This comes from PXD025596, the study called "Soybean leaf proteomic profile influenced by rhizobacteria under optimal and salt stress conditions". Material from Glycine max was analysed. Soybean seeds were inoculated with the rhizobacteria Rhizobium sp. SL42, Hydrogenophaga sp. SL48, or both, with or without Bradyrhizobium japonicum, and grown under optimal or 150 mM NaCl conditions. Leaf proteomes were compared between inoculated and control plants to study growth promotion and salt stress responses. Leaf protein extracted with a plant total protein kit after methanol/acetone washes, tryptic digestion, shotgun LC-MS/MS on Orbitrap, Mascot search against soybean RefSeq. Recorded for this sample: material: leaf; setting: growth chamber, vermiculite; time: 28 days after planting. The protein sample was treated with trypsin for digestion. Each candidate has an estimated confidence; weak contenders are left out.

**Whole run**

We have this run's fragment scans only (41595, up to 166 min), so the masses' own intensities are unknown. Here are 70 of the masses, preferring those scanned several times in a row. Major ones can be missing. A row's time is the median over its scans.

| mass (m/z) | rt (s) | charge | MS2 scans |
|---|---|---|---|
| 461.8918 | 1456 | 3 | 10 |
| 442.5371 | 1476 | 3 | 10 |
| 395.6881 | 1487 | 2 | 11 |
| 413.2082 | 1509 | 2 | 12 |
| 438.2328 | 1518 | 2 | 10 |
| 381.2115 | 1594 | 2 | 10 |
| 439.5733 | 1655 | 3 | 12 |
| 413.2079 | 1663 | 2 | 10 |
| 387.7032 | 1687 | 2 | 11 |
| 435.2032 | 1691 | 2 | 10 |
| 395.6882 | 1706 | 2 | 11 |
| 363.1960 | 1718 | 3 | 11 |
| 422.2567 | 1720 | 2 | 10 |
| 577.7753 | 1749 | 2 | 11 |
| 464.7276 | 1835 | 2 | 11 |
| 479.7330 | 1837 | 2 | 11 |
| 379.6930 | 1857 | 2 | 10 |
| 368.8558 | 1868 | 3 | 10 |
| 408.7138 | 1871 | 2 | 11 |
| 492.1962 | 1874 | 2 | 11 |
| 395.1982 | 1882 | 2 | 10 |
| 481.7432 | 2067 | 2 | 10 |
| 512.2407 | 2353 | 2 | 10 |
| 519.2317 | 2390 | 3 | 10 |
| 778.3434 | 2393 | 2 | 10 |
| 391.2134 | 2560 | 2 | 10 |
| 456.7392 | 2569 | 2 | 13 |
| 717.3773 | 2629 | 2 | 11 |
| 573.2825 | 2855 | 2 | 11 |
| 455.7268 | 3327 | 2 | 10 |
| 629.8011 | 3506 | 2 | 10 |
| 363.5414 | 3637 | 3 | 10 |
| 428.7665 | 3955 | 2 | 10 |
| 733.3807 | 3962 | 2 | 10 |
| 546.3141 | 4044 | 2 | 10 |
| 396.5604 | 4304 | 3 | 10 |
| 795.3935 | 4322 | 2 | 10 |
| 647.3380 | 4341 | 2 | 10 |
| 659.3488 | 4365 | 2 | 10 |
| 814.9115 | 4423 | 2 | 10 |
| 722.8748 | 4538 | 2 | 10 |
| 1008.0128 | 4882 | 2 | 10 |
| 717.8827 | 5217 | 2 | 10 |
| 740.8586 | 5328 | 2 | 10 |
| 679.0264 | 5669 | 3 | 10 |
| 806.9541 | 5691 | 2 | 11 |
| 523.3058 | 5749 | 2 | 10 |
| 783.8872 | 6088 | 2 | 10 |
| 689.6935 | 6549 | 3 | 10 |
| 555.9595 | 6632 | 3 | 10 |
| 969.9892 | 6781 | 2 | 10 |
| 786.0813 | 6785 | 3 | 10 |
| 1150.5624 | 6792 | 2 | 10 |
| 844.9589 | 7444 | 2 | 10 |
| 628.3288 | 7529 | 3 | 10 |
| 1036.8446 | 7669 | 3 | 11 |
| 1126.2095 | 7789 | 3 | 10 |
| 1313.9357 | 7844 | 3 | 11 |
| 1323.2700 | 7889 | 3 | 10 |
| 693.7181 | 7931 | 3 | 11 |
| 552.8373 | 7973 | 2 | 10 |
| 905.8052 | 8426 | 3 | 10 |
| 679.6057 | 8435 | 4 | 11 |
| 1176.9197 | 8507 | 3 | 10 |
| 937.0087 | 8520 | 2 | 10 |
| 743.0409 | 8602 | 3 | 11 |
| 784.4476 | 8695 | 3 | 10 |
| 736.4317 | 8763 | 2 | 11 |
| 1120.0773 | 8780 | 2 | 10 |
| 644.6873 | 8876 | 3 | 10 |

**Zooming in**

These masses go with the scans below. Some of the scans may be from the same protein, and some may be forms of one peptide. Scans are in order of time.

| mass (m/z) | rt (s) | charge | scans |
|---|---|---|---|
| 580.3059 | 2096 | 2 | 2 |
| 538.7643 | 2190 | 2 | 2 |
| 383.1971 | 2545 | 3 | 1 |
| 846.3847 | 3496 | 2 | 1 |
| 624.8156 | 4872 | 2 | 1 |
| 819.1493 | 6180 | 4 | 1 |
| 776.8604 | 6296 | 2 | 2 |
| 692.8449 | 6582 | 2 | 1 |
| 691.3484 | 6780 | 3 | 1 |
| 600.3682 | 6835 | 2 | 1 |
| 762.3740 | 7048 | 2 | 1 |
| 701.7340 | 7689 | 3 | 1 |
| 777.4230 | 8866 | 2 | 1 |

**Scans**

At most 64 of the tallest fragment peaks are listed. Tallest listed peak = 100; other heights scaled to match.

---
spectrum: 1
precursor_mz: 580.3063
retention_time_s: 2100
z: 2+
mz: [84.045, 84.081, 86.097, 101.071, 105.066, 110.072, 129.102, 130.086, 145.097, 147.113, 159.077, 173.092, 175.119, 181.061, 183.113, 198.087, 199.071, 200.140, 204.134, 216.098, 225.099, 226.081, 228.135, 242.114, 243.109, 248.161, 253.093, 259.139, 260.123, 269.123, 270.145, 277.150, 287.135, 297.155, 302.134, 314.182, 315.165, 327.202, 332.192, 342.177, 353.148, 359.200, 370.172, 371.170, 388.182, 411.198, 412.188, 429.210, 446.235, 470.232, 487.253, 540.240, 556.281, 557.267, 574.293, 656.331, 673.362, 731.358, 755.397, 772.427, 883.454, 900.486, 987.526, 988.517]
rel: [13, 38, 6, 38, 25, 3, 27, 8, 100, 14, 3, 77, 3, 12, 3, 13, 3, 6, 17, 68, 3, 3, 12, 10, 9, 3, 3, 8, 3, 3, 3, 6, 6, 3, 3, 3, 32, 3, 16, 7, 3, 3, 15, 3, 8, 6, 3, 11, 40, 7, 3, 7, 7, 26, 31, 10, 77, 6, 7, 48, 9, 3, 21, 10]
Matched peaks: y1 147.11 | y2 204.13 | y3 332.19 | y4 446.24 | y5 574.29 | y6 673.36 | y7 772.43 | y8 900.49 | y9 987.53 | b2 173.09 | b3 260.12 | b4 388.18 | b5 487.25 | y1-H2O 129.10 | y1-NH3 130.09 | y3-H2O 314.18 | y3-NH3 315.17 | y4-NH3 429.21 | y5-NH3 557.27 | y6-NH3 656.33 | y7-NH3 755.40 | y8-NH3 883.45 | b3-H2O 242.11 | b4-H2O 370.17 | a2 145.10 | int AS 159.08 | int SQ-H2O 198.09 | int QV-CO 200.14 | int SQ 216.10 | int QV 228.14 | int QN 243.11 | int ASQ-H2O 269.12 | int ASQ 287.14 | int QVV 327.20 | int VQN 342.18 | int QNQ 371.17 | int VQNQ 470.23 | imm. Q-NH3 84.05 | imm. K-NH3 84.08 | imm. Q 101.07
Putative peptide: TASQVVQNQGK (prob. 0.99)
From: Ribulose bisphosphate carboxylase/oxygenase activase, chloroplastic (LOC100805465, I1M608)

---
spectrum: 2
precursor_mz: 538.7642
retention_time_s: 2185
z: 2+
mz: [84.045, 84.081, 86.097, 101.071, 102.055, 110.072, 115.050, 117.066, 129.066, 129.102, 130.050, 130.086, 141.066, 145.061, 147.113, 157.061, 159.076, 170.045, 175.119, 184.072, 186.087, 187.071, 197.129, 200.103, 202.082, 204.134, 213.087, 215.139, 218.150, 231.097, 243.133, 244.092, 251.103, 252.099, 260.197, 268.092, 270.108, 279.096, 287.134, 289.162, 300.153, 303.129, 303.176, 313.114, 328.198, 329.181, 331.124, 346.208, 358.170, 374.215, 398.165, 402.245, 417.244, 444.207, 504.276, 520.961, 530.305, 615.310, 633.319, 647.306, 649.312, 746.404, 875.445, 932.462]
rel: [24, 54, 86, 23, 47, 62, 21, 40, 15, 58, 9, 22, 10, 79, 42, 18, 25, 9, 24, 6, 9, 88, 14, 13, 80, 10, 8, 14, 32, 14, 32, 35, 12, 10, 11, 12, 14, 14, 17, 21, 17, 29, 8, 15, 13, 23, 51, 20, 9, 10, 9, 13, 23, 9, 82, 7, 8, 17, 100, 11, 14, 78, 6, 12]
Matched peaks: y1 147.11 | y2 218.15 | y3 346.21 | y4 417.24 | y5 504.28 | y6 633.32 | y7 746.40 | y8 875.45 | y9 932.46 | b2 145.06 | b3 202.08 | b4 331.12 | b5 444.21 | y1-H2O 129.10 | y1-NH3 130.09 | y3-H2O 328.20 | y3-NH3 329.18 | y6-H2O 615.31 | b3-H2O 184.07 | b4-H2O 313.11 | a2 117.07 | a4 303.13 | int GG 115.05 | int SA-H2O 141.07 | int SA 159.08 | int GE 187.07 | int AQ 200.10 | int EL-CO 215.14 | int EL 243.13 | int GGE 244.09 | int SAQ 287.13 | int GEL 300.15 | int SAQA 358.17 | imm. E-H2O 84.05 | imm. K-NH3 84.08 | imm. L/I 86.10 | imm. Q 101.07 | imm. E 102.06
Putative peptide: SGGELESAQAK (prob. 0.99)
From: ATP citrate synthase (LOC100795745, I1MGE7)

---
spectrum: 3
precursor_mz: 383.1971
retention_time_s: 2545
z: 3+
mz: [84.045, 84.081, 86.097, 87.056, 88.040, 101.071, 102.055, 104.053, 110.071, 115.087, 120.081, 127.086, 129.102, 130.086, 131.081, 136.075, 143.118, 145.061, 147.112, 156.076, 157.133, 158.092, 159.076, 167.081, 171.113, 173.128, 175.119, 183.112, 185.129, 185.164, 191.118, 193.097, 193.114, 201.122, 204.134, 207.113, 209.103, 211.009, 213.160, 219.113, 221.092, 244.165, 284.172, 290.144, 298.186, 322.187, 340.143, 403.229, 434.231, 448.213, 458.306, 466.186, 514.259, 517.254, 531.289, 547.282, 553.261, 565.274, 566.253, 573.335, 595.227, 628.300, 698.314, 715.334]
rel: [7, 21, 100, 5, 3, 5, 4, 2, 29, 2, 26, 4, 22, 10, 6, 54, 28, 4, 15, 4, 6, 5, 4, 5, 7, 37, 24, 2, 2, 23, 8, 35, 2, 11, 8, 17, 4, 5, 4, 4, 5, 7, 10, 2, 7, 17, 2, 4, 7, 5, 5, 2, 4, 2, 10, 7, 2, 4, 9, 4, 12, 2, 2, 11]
Matched peaks: y1 147.11 | y2 284.17 | y3++ 207.11 | y4 514.26 | y5 628.30 | y6 715.33 | b2 213.16 | y1-H2O 129.10 | y1-NH3 130.09 | y6-NH3 698.31 | a2 185.16 | imm. E-H2O 84.05 | imm. K-NH3 84.08 | imm. L/I 86.10 | imm. N 87.06 | imm. E 102.06 | imm. H 110.07 | imm. Y 136.08
Putative peptide: VLGYSNTEHK (prob. 0.99)
From: 4a-hydroxytetrahydrobiopterin dehydratase (LOC100815328, I1JDK1)

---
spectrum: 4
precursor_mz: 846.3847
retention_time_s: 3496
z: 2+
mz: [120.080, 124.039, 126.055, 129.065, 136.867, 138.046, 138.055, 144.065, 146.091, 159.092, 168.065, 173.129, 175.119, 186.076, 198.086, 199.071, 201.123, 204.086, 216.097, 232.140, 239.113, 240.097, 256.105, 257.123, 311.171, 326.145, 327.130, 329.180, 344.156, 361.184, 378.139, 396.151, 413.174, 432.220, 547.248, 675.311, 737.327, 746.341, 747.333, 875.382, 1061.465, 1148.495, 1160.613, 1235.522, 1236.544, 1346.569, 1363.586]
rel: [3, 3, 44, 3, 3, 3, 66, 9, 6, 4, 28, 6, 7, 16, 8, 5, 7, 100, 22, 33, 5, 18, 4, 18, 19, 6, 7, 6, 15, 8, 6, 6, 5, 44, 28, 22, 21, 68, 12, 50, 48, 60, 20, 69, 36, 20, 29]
Matched peaks: y1 175.12 | y2 232.14 | y3 361.18 | y4 432.22 | y5 547.25 | y6 675.31 | y7 746.34 | y8 875.38 | y9 1061.47 | y10 1148.50 | y11 1235.52 | y12 1363.59 | b2 201.12 | b3 329.18 | y3-NH3 344.16 | y12-NH3 1346.57 | y13-H2O++ 737.33 | b3-H2O 311.17 | a2 173.13 | int SQ-H2O 198.09 | int SQ 216.10 | int QQ 257.12 | imm. W 159.09
Putative peptide: LSQQSSWEAQDAEGR (prob. 0.99)
From: Ribulose bisphosphate carboxylase/oxygenase activase, chloroplastic (LOC100805465, I1M608)

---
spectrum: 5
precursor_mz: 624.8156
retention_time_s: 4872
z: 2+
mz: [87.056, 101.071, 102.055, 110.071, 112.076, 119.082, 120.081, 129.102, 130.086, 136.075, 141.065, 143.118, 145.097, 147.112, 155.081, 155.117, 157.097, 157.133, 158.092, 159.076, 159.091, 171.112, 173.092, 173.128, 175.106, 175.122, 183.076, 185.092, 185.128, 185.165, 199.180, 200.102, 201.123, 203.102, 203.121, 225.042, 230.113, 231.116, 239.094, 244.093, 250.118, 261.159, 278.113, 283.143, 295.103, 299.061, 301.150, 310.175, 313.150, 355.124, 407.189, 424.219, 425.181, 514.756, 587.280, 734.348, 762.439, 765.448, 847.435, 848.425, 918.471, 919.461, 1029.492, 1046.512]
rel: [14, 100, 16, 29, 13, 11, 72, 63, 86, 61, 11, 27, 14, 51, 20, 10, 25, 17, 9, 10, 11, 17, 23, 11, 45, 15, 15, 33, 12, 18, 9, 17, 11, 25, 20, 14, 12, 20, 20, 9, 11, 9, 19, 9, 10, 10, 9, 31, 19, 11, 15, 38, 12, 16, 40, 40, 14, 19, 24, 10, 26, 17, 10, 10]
Matched peaks: y1 147.11 | y2 310.18 | y3 424.22 | y4 587.28 | y5 734.35 | y6 847.44 | y7 918.47 | b2 203.10 | y1-H2O 129.10 | y1-NH3 130.09 | y3-NH3 407.19 | y8-NH3 1029.49 | b2-H2O 185.09 | b3-H2O 313.15 | a2 175.11 | int AL-CO 157.13 | int AL 185.13 | int QA 200.10 | int TQ 230.11 | int YN-CO 250.12 | int LF 261.16 | int YN 278.11 | int TQA 301.15 | int FYN 425.18 | imm. N 87.06 | imm. Q 101.07 | imm. F 120.08 | imm. Y 136.08
Putative peptide: TTQALFYNYK (prob. 0.99)
From: ATP citrate synthase (LOC100795745, I1MGE7)

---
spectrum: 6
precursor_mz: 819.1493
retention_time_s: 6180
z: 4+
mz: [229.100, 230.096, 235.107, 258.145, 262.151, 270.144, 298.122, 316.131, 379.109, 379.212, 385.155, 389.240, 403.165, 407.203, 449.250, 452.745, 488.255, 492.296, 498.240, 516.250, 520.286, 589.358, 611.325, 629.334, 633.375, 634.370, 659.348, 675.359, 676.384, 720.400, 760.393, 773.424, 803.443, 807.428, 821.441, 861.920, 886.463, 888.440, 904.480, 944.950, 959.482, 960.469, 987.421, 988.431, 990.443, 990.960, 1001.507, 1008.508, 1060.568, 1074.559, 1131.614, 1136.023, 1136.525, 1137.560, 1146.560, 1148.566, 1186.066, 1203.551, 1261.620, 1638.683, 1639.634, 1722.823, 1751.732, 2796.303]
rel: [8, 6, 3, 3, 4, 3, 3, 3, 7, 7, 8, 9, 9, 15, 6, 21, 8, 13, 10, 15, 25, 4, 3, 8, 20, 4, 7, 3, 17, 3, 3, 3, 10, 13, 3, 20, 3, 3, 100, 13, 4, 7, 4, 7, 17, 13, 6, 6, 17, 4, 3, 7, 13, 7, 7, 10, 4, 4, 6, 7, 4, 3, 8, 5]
Matched peaks: y3 389.24 | y5 589.36 | y6 676.38 | y7 807.43 | y8 904.48 | y8++ 452.75 | y10 1060.57 | y11 1131.61 | b3 270.14 | b4 407.20 | b5 520.29 | b6 633.38 | b7 720.40 | b8 821.44 | b16 1722.82 | b16++ 861.92 | b18++ 990.44 | b21++ 1136.02 | y2-H2O 258.15 | y8-H2O 886.46 | b8-H2O 803.44 | a5 492.30 | int PM 229.10 | int YA 235.11 | int PMS-H2O 298.12 | int PMS 316.13 | int PMSS 403.17 | int PTHI 449.25 | int PMSSI 516.25 | int PMSSII 629.33 | b21++ isotope 1136.53
Putative peptide: APTHIISTISDDRGEEPC(cam)YAGVPMSSIIEK (prob. 0.99)
From: ATP citrate synthase (LOC100795745, I1MGE7)

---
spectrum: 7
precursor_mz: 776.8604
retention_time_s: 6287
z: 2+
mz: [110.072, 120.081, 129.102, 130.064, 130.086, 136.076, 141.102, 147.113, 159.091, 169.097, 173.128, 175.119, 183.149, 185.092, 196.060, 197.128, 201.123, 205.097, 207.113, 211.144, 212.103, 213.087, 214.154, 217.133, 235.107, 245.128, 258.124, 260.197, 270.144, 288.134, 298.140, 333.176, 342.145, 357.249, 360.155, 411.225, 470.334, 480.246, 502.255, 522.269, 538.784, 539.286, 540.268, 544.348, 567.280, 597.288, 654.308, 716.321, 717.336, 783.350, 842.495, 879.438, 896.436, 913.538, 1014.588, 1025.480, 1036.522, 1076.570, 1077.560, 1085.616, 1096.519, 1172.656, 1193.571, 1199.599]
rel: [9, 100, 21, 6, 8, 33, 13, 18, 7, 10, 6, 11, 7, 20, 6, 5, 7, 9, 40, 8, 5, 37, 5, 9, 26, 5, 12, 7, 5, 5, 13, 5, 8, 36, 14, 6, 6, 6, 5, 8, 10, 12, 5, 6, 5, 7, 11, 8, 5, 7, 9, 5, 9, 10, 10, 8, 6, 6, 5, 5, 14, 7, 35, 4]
Matched peaks: y1 147.11 | y3 333.18 | y4 480.25 | y5 567.28 | y6 654.31 | y7 783.35 | y8 896.44 | y9 1025.48 | y10 1096.52 | y11 1193.57 | y11++ 597.29 | b2 213.09 | b3 360.16 | y1-H2O 129.10 | y1-NH3 130.09 | b3-H2O 342.15 | a2 185.09 | int PA-CO 141.10 | int PA 169.10 | int FG 205.10 | int SF-CO 207.11 | int PF-CO 217.13 | int SF 235.11 | int PF 245.13 | int PAE 298.14 | int PAEL 411.23 | int PAELE 540.27 | imm. F 120.08
Putative peptide: DPFPAELESSFGEK (prob. 0.99)
From: 4a-hydroxytetrahydrobiopterin dehydratase (LOC100815328, I1JDK1)

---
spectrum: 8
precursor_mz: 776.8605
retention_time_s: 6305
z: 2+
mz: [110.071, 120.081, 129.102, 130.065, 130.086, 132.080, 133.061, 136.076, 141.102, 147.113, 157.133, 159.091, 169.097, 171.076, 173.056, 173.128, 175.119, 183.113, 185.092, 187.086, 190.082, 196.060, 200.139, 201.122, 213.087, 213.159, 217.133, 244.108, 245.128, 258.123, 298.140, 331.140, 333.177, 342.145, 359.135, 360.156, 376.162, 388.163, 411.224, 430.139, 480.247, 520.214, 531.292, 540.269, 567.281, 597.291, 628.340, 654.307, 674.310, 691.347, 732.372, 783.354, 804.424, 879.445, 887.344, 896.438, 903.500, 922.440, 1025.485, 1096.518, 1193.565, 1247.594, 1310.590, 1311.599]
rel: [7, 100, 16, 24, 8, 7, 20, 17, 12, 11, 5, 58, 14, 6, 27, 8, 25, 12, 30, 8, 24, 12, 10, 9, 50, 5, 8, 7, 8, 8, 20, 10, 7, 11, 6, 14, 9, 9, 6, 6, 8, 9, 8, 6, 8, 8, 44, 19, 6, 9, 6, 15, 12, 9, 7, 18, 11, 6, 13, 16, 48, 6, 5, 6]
Same precursor as scan 7 and at about the same time. Shared peaks include scan 7's y5, y6, y7, y8, y9, y10, y11 and y11++.
Matched peaks: y1 147.11 | y3 333.18 | y4 480.25 | y5 567.28 | y6 654.31 | y7 783.35 | y8 896.44 | y9 1025.49 | y10 1096.52 | y11 1193.57 | y11++ 597.29 | b2 213.09 | b3 360.16 | y1-H2O 129.10 | y1-NH3 130.09 | b3-H2O 342.15 | a2 185.09 | int PA-CO 141.10 | int PA 169.10 | int PF-CO 217.13 | int PF 245.13 | int PAE 298.14 | int PAEL 411.22 | int PAELE 540.27 | imm. F 120.08
Putative peptide: DPFPAELESSFGEK (prob. 0.99)
From: 4a-hydroxytetrahydrobiopterin dehydratase (LOC100815328, I1JDK1)

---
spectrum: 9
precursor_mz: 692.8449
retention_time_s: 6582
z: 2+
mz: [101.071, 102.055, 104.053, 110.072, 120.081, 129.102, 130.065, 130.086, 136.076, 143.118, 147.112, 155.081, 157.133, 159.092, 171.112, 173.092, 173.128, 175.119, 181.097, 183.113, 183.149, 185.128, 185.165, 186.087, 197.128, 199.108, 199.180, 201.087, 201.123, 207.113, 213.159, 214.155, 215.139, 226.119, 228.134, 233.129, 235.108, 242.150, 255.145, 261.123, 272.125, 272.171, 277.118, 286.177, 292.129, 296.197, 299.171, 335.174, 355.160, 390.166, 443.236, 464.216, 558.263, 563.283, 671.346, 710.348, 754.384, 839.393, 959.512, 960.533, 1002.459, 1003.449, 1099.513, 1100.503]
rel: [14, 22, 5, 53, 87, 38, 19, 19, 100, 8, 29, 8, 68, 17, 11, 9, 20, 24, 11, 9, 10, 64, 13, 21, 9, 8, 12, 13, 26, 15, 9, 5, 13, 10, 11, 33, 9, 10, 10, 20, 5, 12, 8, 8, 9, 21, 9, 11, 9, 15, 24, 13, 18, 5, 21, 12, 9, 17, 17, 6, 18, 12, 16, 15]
Matched peaks: y1 147.11 | y3 335.17 | y4 464.22 | y5 563.28 | y6 710.35 | y7 839.39 | y8 1002.46 | y9 1099.51 | b2 185.13 | b3 286.18 | y1-H2O 129.10 | y1-NH3 130.09 | y2-NH3 261.12 | a2 157.13 | int TP-CO 171.11 | int TP-H2O 181.10 | int LT-H2O 197.13 | int TP 199.11 | int LT 215.14 | int EF 277.12 | int PYE 390.17 | imm. E 102.06 | imm. M 104.05 | imm. F 120.08 | imm. Y 136.08
Putative peptide: ALTPYEFVEGMK (prob. 0.99)
From: ATP citrate synthase (LOC100795745, I1MGE7)
Likely interfering peptide: EAAYQIINDELM(ox)LDGNPR/3 at m/z 693.34, with y1 175.12 | b2 201.09 | b3 272.13 | y2 272.17 | y4 443.24 | y5 558.26 | y6 671.35

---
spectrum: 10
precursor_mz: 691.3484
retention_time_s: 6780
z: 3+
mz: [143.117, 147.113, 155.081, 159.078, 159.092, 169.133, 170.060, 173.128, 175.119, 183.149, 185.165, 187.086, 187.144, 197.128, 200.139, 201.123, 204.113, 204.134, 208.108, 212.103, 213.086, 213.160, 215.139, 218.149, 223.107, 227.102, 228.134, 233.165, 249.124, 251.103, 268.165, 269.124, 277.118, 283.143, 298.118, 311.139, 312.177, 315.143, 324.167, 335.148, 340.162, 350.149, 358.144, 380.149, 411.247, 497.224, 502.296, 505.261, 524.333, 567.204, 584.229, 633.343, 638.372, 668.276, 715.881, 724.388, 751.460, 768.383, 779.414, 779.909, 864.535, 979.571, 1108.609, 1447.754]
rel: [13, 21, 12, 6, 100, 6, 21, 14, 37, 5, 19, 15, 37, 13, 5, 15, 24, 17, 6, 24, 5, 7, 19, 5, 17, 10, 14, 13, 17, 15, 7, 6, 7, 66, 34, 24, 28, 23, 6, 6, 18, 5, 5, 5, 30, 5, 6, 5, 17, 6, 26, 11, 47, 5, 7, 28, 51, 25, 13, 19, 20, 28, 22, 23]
Matched peaks: y1 175.12 | y2 312.18 | y3 411.25 | y4 524.33 | y5 638.37 | y6 751.46 | y7 864.54 | y8 979.57 | y9 1108.61 | y12 1447.75 | y12++ 724.39 | b2 311.14 | b3 497.22 | y12-NH3++ 715.88 | y13-H2O++ 779.41 | y13-NH3++ 779.91 | a2 283.14 | int IV-CO 185.17 | int LN-CO 200.14 | int PN 212.10 | int IV 213.16 | int LN 228.13 | int WQ 315.14 | int QPN 340.16 | int YW 350.15 | int PNQED 584.23 | imm. W 159.09
Putative peptide: FYWQPNQEDILNIVHR (prob. 0.99)
From: Ribulose bisphosphate carboxylase/oxygenase activase, chloroplastic (LOC100805465, I1M608)

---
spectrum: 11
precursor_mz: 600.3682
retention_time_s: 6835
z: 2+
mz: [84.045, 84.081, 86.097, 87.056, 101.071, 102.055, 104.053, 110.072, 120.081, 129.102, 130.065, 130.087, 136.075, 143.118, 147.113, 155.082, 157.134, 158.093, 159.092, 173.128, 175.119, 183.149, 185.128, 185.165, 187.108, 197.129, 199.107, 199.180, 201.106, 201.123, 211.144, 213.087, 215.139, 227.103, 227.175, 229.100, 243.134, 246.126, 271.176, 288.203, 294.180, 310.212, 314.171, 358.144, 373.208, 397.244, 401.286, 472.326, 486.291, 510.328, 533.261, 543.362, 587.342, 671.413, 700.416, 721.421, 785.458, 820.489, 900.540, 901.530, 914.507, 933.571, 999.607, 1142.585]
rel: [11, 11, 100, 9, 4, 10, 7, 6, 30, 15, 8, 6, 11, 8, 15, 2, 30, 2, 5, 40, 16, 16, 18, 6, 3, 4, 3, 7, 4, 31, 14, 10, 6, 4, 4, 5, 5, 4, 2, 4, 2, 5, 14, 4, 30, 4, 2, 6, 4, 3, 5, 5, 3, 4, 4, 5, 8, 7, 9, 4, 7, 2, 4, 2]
Matched peaks: y1 147.11 | y3 373.21 | y4 486.29 | y5 587.34 | y6 700.42 | y8 900.54 | y9 999.61 | b2 201.12 | y1-H2O 129.10 | y1-NH3 130.09 | a2 173.13 | imm. E-H2O 84.05 | imm. K-NH3 84.08 | imm. L/I 86.10 | imm. E 102.06
Putative peptide: SLVSLLTLPEK (prob. 0.99)
From: Fibronectin type III-like domain-containing protein (LOC100783609, I1L4V4)

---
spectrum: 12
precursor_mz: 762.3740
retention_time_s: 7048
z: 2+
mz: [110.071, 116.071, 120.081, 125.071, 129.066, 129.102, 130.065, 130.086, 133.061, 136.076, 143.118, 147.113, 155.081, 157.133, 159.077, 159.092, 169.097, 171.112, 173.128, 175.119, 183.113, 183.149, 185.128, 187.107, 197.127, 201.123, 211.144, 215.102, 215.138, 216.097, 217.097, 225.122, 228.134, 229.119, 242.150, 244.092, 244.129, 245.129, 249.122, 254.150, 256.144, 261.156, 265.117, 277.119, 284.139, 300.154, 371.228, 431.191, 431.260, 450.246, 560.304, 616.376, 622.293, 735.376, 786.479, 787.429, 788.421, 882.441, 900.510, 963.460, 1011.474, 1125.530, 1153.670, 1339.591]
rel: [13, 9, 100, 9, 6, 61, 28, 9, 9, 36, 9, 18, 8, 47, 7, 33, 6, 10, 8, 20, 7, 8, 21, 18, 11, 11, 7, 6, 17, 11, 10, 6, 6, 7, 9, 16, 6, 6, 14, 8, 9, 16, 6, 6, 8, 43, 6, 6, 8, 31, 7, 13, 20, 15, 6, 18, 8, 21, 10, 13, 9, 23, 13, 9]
Matched peaks: y1 175.12 | y4 450.25 | y6 622.29 | y7 735.38 | y8 882.44 | y10 1125.53 | b2 185.13 | b3 300.15 | a2 157.13 | imm. F 120.08
Putative peptide: AIDVNEFLGDFGAR (prob. 0.90)
From: 4a-hydroxytetrahydrobiopterin dehydratase (LOC100815328, I1JDK1)
Likely interfering peptide: DQGGC(cam)GSC(cam)WAFSAIGAVEGINK/3 at m/z 762.01, with y1 147.11 | b2 244.09 | y2 261.16 | y4 431.26 | y5 560.30 | y8 787.43 | y9 900.51

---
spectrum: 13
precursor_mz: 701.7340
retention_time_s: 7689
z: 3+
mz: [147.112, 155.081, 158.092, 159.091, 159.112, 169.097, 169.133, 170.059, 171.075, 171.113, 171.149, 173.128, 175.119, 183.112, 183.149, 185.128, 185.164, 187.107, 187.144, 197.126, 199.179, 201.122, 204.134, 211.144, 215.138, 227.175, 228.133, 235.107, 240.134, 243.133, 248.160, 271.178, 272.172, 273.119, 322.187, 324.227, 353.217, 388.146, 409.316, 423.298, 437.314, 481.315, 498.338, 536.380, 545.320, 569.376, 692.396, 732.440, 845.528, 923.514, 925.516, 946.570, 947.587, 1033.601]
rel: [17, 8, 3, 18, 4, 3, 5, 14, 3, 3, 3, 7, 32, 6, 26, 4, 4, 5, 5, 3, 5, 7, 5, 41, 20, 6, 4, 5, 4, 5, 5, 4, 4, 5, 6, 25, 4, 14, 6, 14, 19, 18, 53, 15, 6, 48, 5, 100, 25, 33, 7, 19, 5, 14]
Matched peaks: y1 175.12 | y4 498.34 | y5 569.38 | y6 732.44 | y7 845.53 | y8 946.57 | y9 1033.60 | b2 211.14 | b3 324.23 | b4 437.31 | b5 536.38 | b9 923.51 | y1-NH3 158.09 | y2-NH3 271.18 | y4-NH3 481.32 | a2 183.15 | a4 409.32 | int AP 169.10 | int VT-CO 173.13 | int VT-H2O 183.11 | int TL-CO 187.14 | int TL-H2O 197.13 | int II-CO 199.18 | int VT 201.12 | int TL 215.14 | int II 227.18 | int FS 235.11 | int TGN 273.12 | int TGND 388.15 | int PIIV 423.30
Putative peptide: IPIIVTGNDFSTLYAPLIR (prob. 0.99)
From: Ribulose bisphosphate carboxylase/oxygenase activase, chloroplastic (LOC100805465, I1M608)

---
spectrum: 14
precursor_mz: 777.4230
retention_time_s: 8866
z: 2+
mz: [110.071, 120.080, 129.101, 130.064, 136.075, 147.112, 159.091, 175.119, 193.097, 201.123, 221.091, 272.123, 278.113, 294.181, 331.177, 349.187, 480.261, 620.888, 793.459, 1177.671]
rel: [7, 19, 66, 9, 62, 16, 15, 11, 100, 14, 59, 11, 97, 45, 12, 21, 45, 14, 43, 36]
Matched peaks: y1 147.11 | y2 294.18 | y3 480.26 | y6 793.46 | b2 221.09 | b3 278.11 | y1-H2O 129.10 | a2 193.10 | int IS 201.12 | int VGD 272.12 | imm. F 120.08 | imm. Y 136.08 | imm. W 159.09
Putative peptide: GYGVGDVISLLWFK (prob. 0.99)
From: ATP citrate synthase (LOC100795745, I1MGE7)

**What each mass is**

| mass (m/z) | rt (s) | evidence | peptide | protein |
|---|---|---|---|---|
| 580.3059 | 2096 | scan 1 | TASQVVQNQGK | Ribulose bisphosphate carboxylase/oxygenase activase, chloroplastic (I1M608) |
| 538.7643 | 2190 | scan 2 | SGGELESAQAK | ATP citrate synthase (I1MGE7) |
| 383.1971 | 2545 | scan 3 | VLGYSNTEHK | 4a-hydroxytetrahydrobiopterin dehydratase (I1JDK1) |
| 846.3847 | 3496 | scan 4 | LSQQSSWEAQDAEGR | Ribulose bisphosphate carboxylase/oxygenase activase, chloroplastic (I1M608) |
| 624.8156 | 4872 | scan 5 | TTQALFYNYK | ATP citrate synthase (I1MGE7) |
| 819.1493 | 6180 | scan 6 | APTHIISTISDDRGEEPC(cam)YAGVPMSSIIEK | ATP citrate synthase (I1MGE7) |
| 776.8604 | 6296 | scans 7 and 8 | DPFPAELESSFGEK | 4a-hydroxytetrahydrobiopterin dehydratase (I1JDK1) |
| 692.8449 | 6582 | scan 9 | ALTPYEFVEGMK | ATP citrate synthase (I1MGE7) |
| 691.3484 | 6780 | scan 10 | FYWQPNQEDILNIVHR | Ribulose bisphosphate carboxylase/oxygenase activase, chloroplastic (I1M608) |
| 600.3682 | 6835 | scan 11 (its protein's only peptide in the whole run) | SLVSLLTLPEK | Fibronectin type III-like domain-containing protein (I1L4V4) (rests on one peptide) |
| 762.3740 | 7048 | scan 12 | AIDVNEFLGDFGAR | 4a-hydroxytetrahydrobiopterin dehydratase (I1JDK1) |
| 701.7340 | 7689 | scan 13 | IPIIVTGNDFSTLYAPLIR | Ribulose bisphosphate carboxylase/oxygenase activase, chloroplastic (I1M608) |
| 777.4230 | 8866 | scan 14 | GYGVGDVISLLWFK | ATP citrate synthase (I1MGE7) |

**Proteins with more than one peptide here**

- Scans 1, 4, 10 and 13: 4 peptides of Ribulose bisphosphate carboxylase/oxygenase activase, chloroplastic (LOC100805465, I1M608). These scans cover residues 60-74, 214-224, 281-299 and 306-321 of its 428 residues.
- Scans 2, 5, 6, 9 and 14: 5 peptides of ATP citrate synthase (LOC100795745, I1MGE7). These scans cover residues 10-19, 278-288, 349-392 and 466-477 of its 608 residues.
- Scans 3, 7, 8 and 12: 3 peptides of 4a-hydroxytetrahydrobiopterin dehydratase (LOC100815328, I1JDK1). These scans cover residues 47-84 of its 215 residues.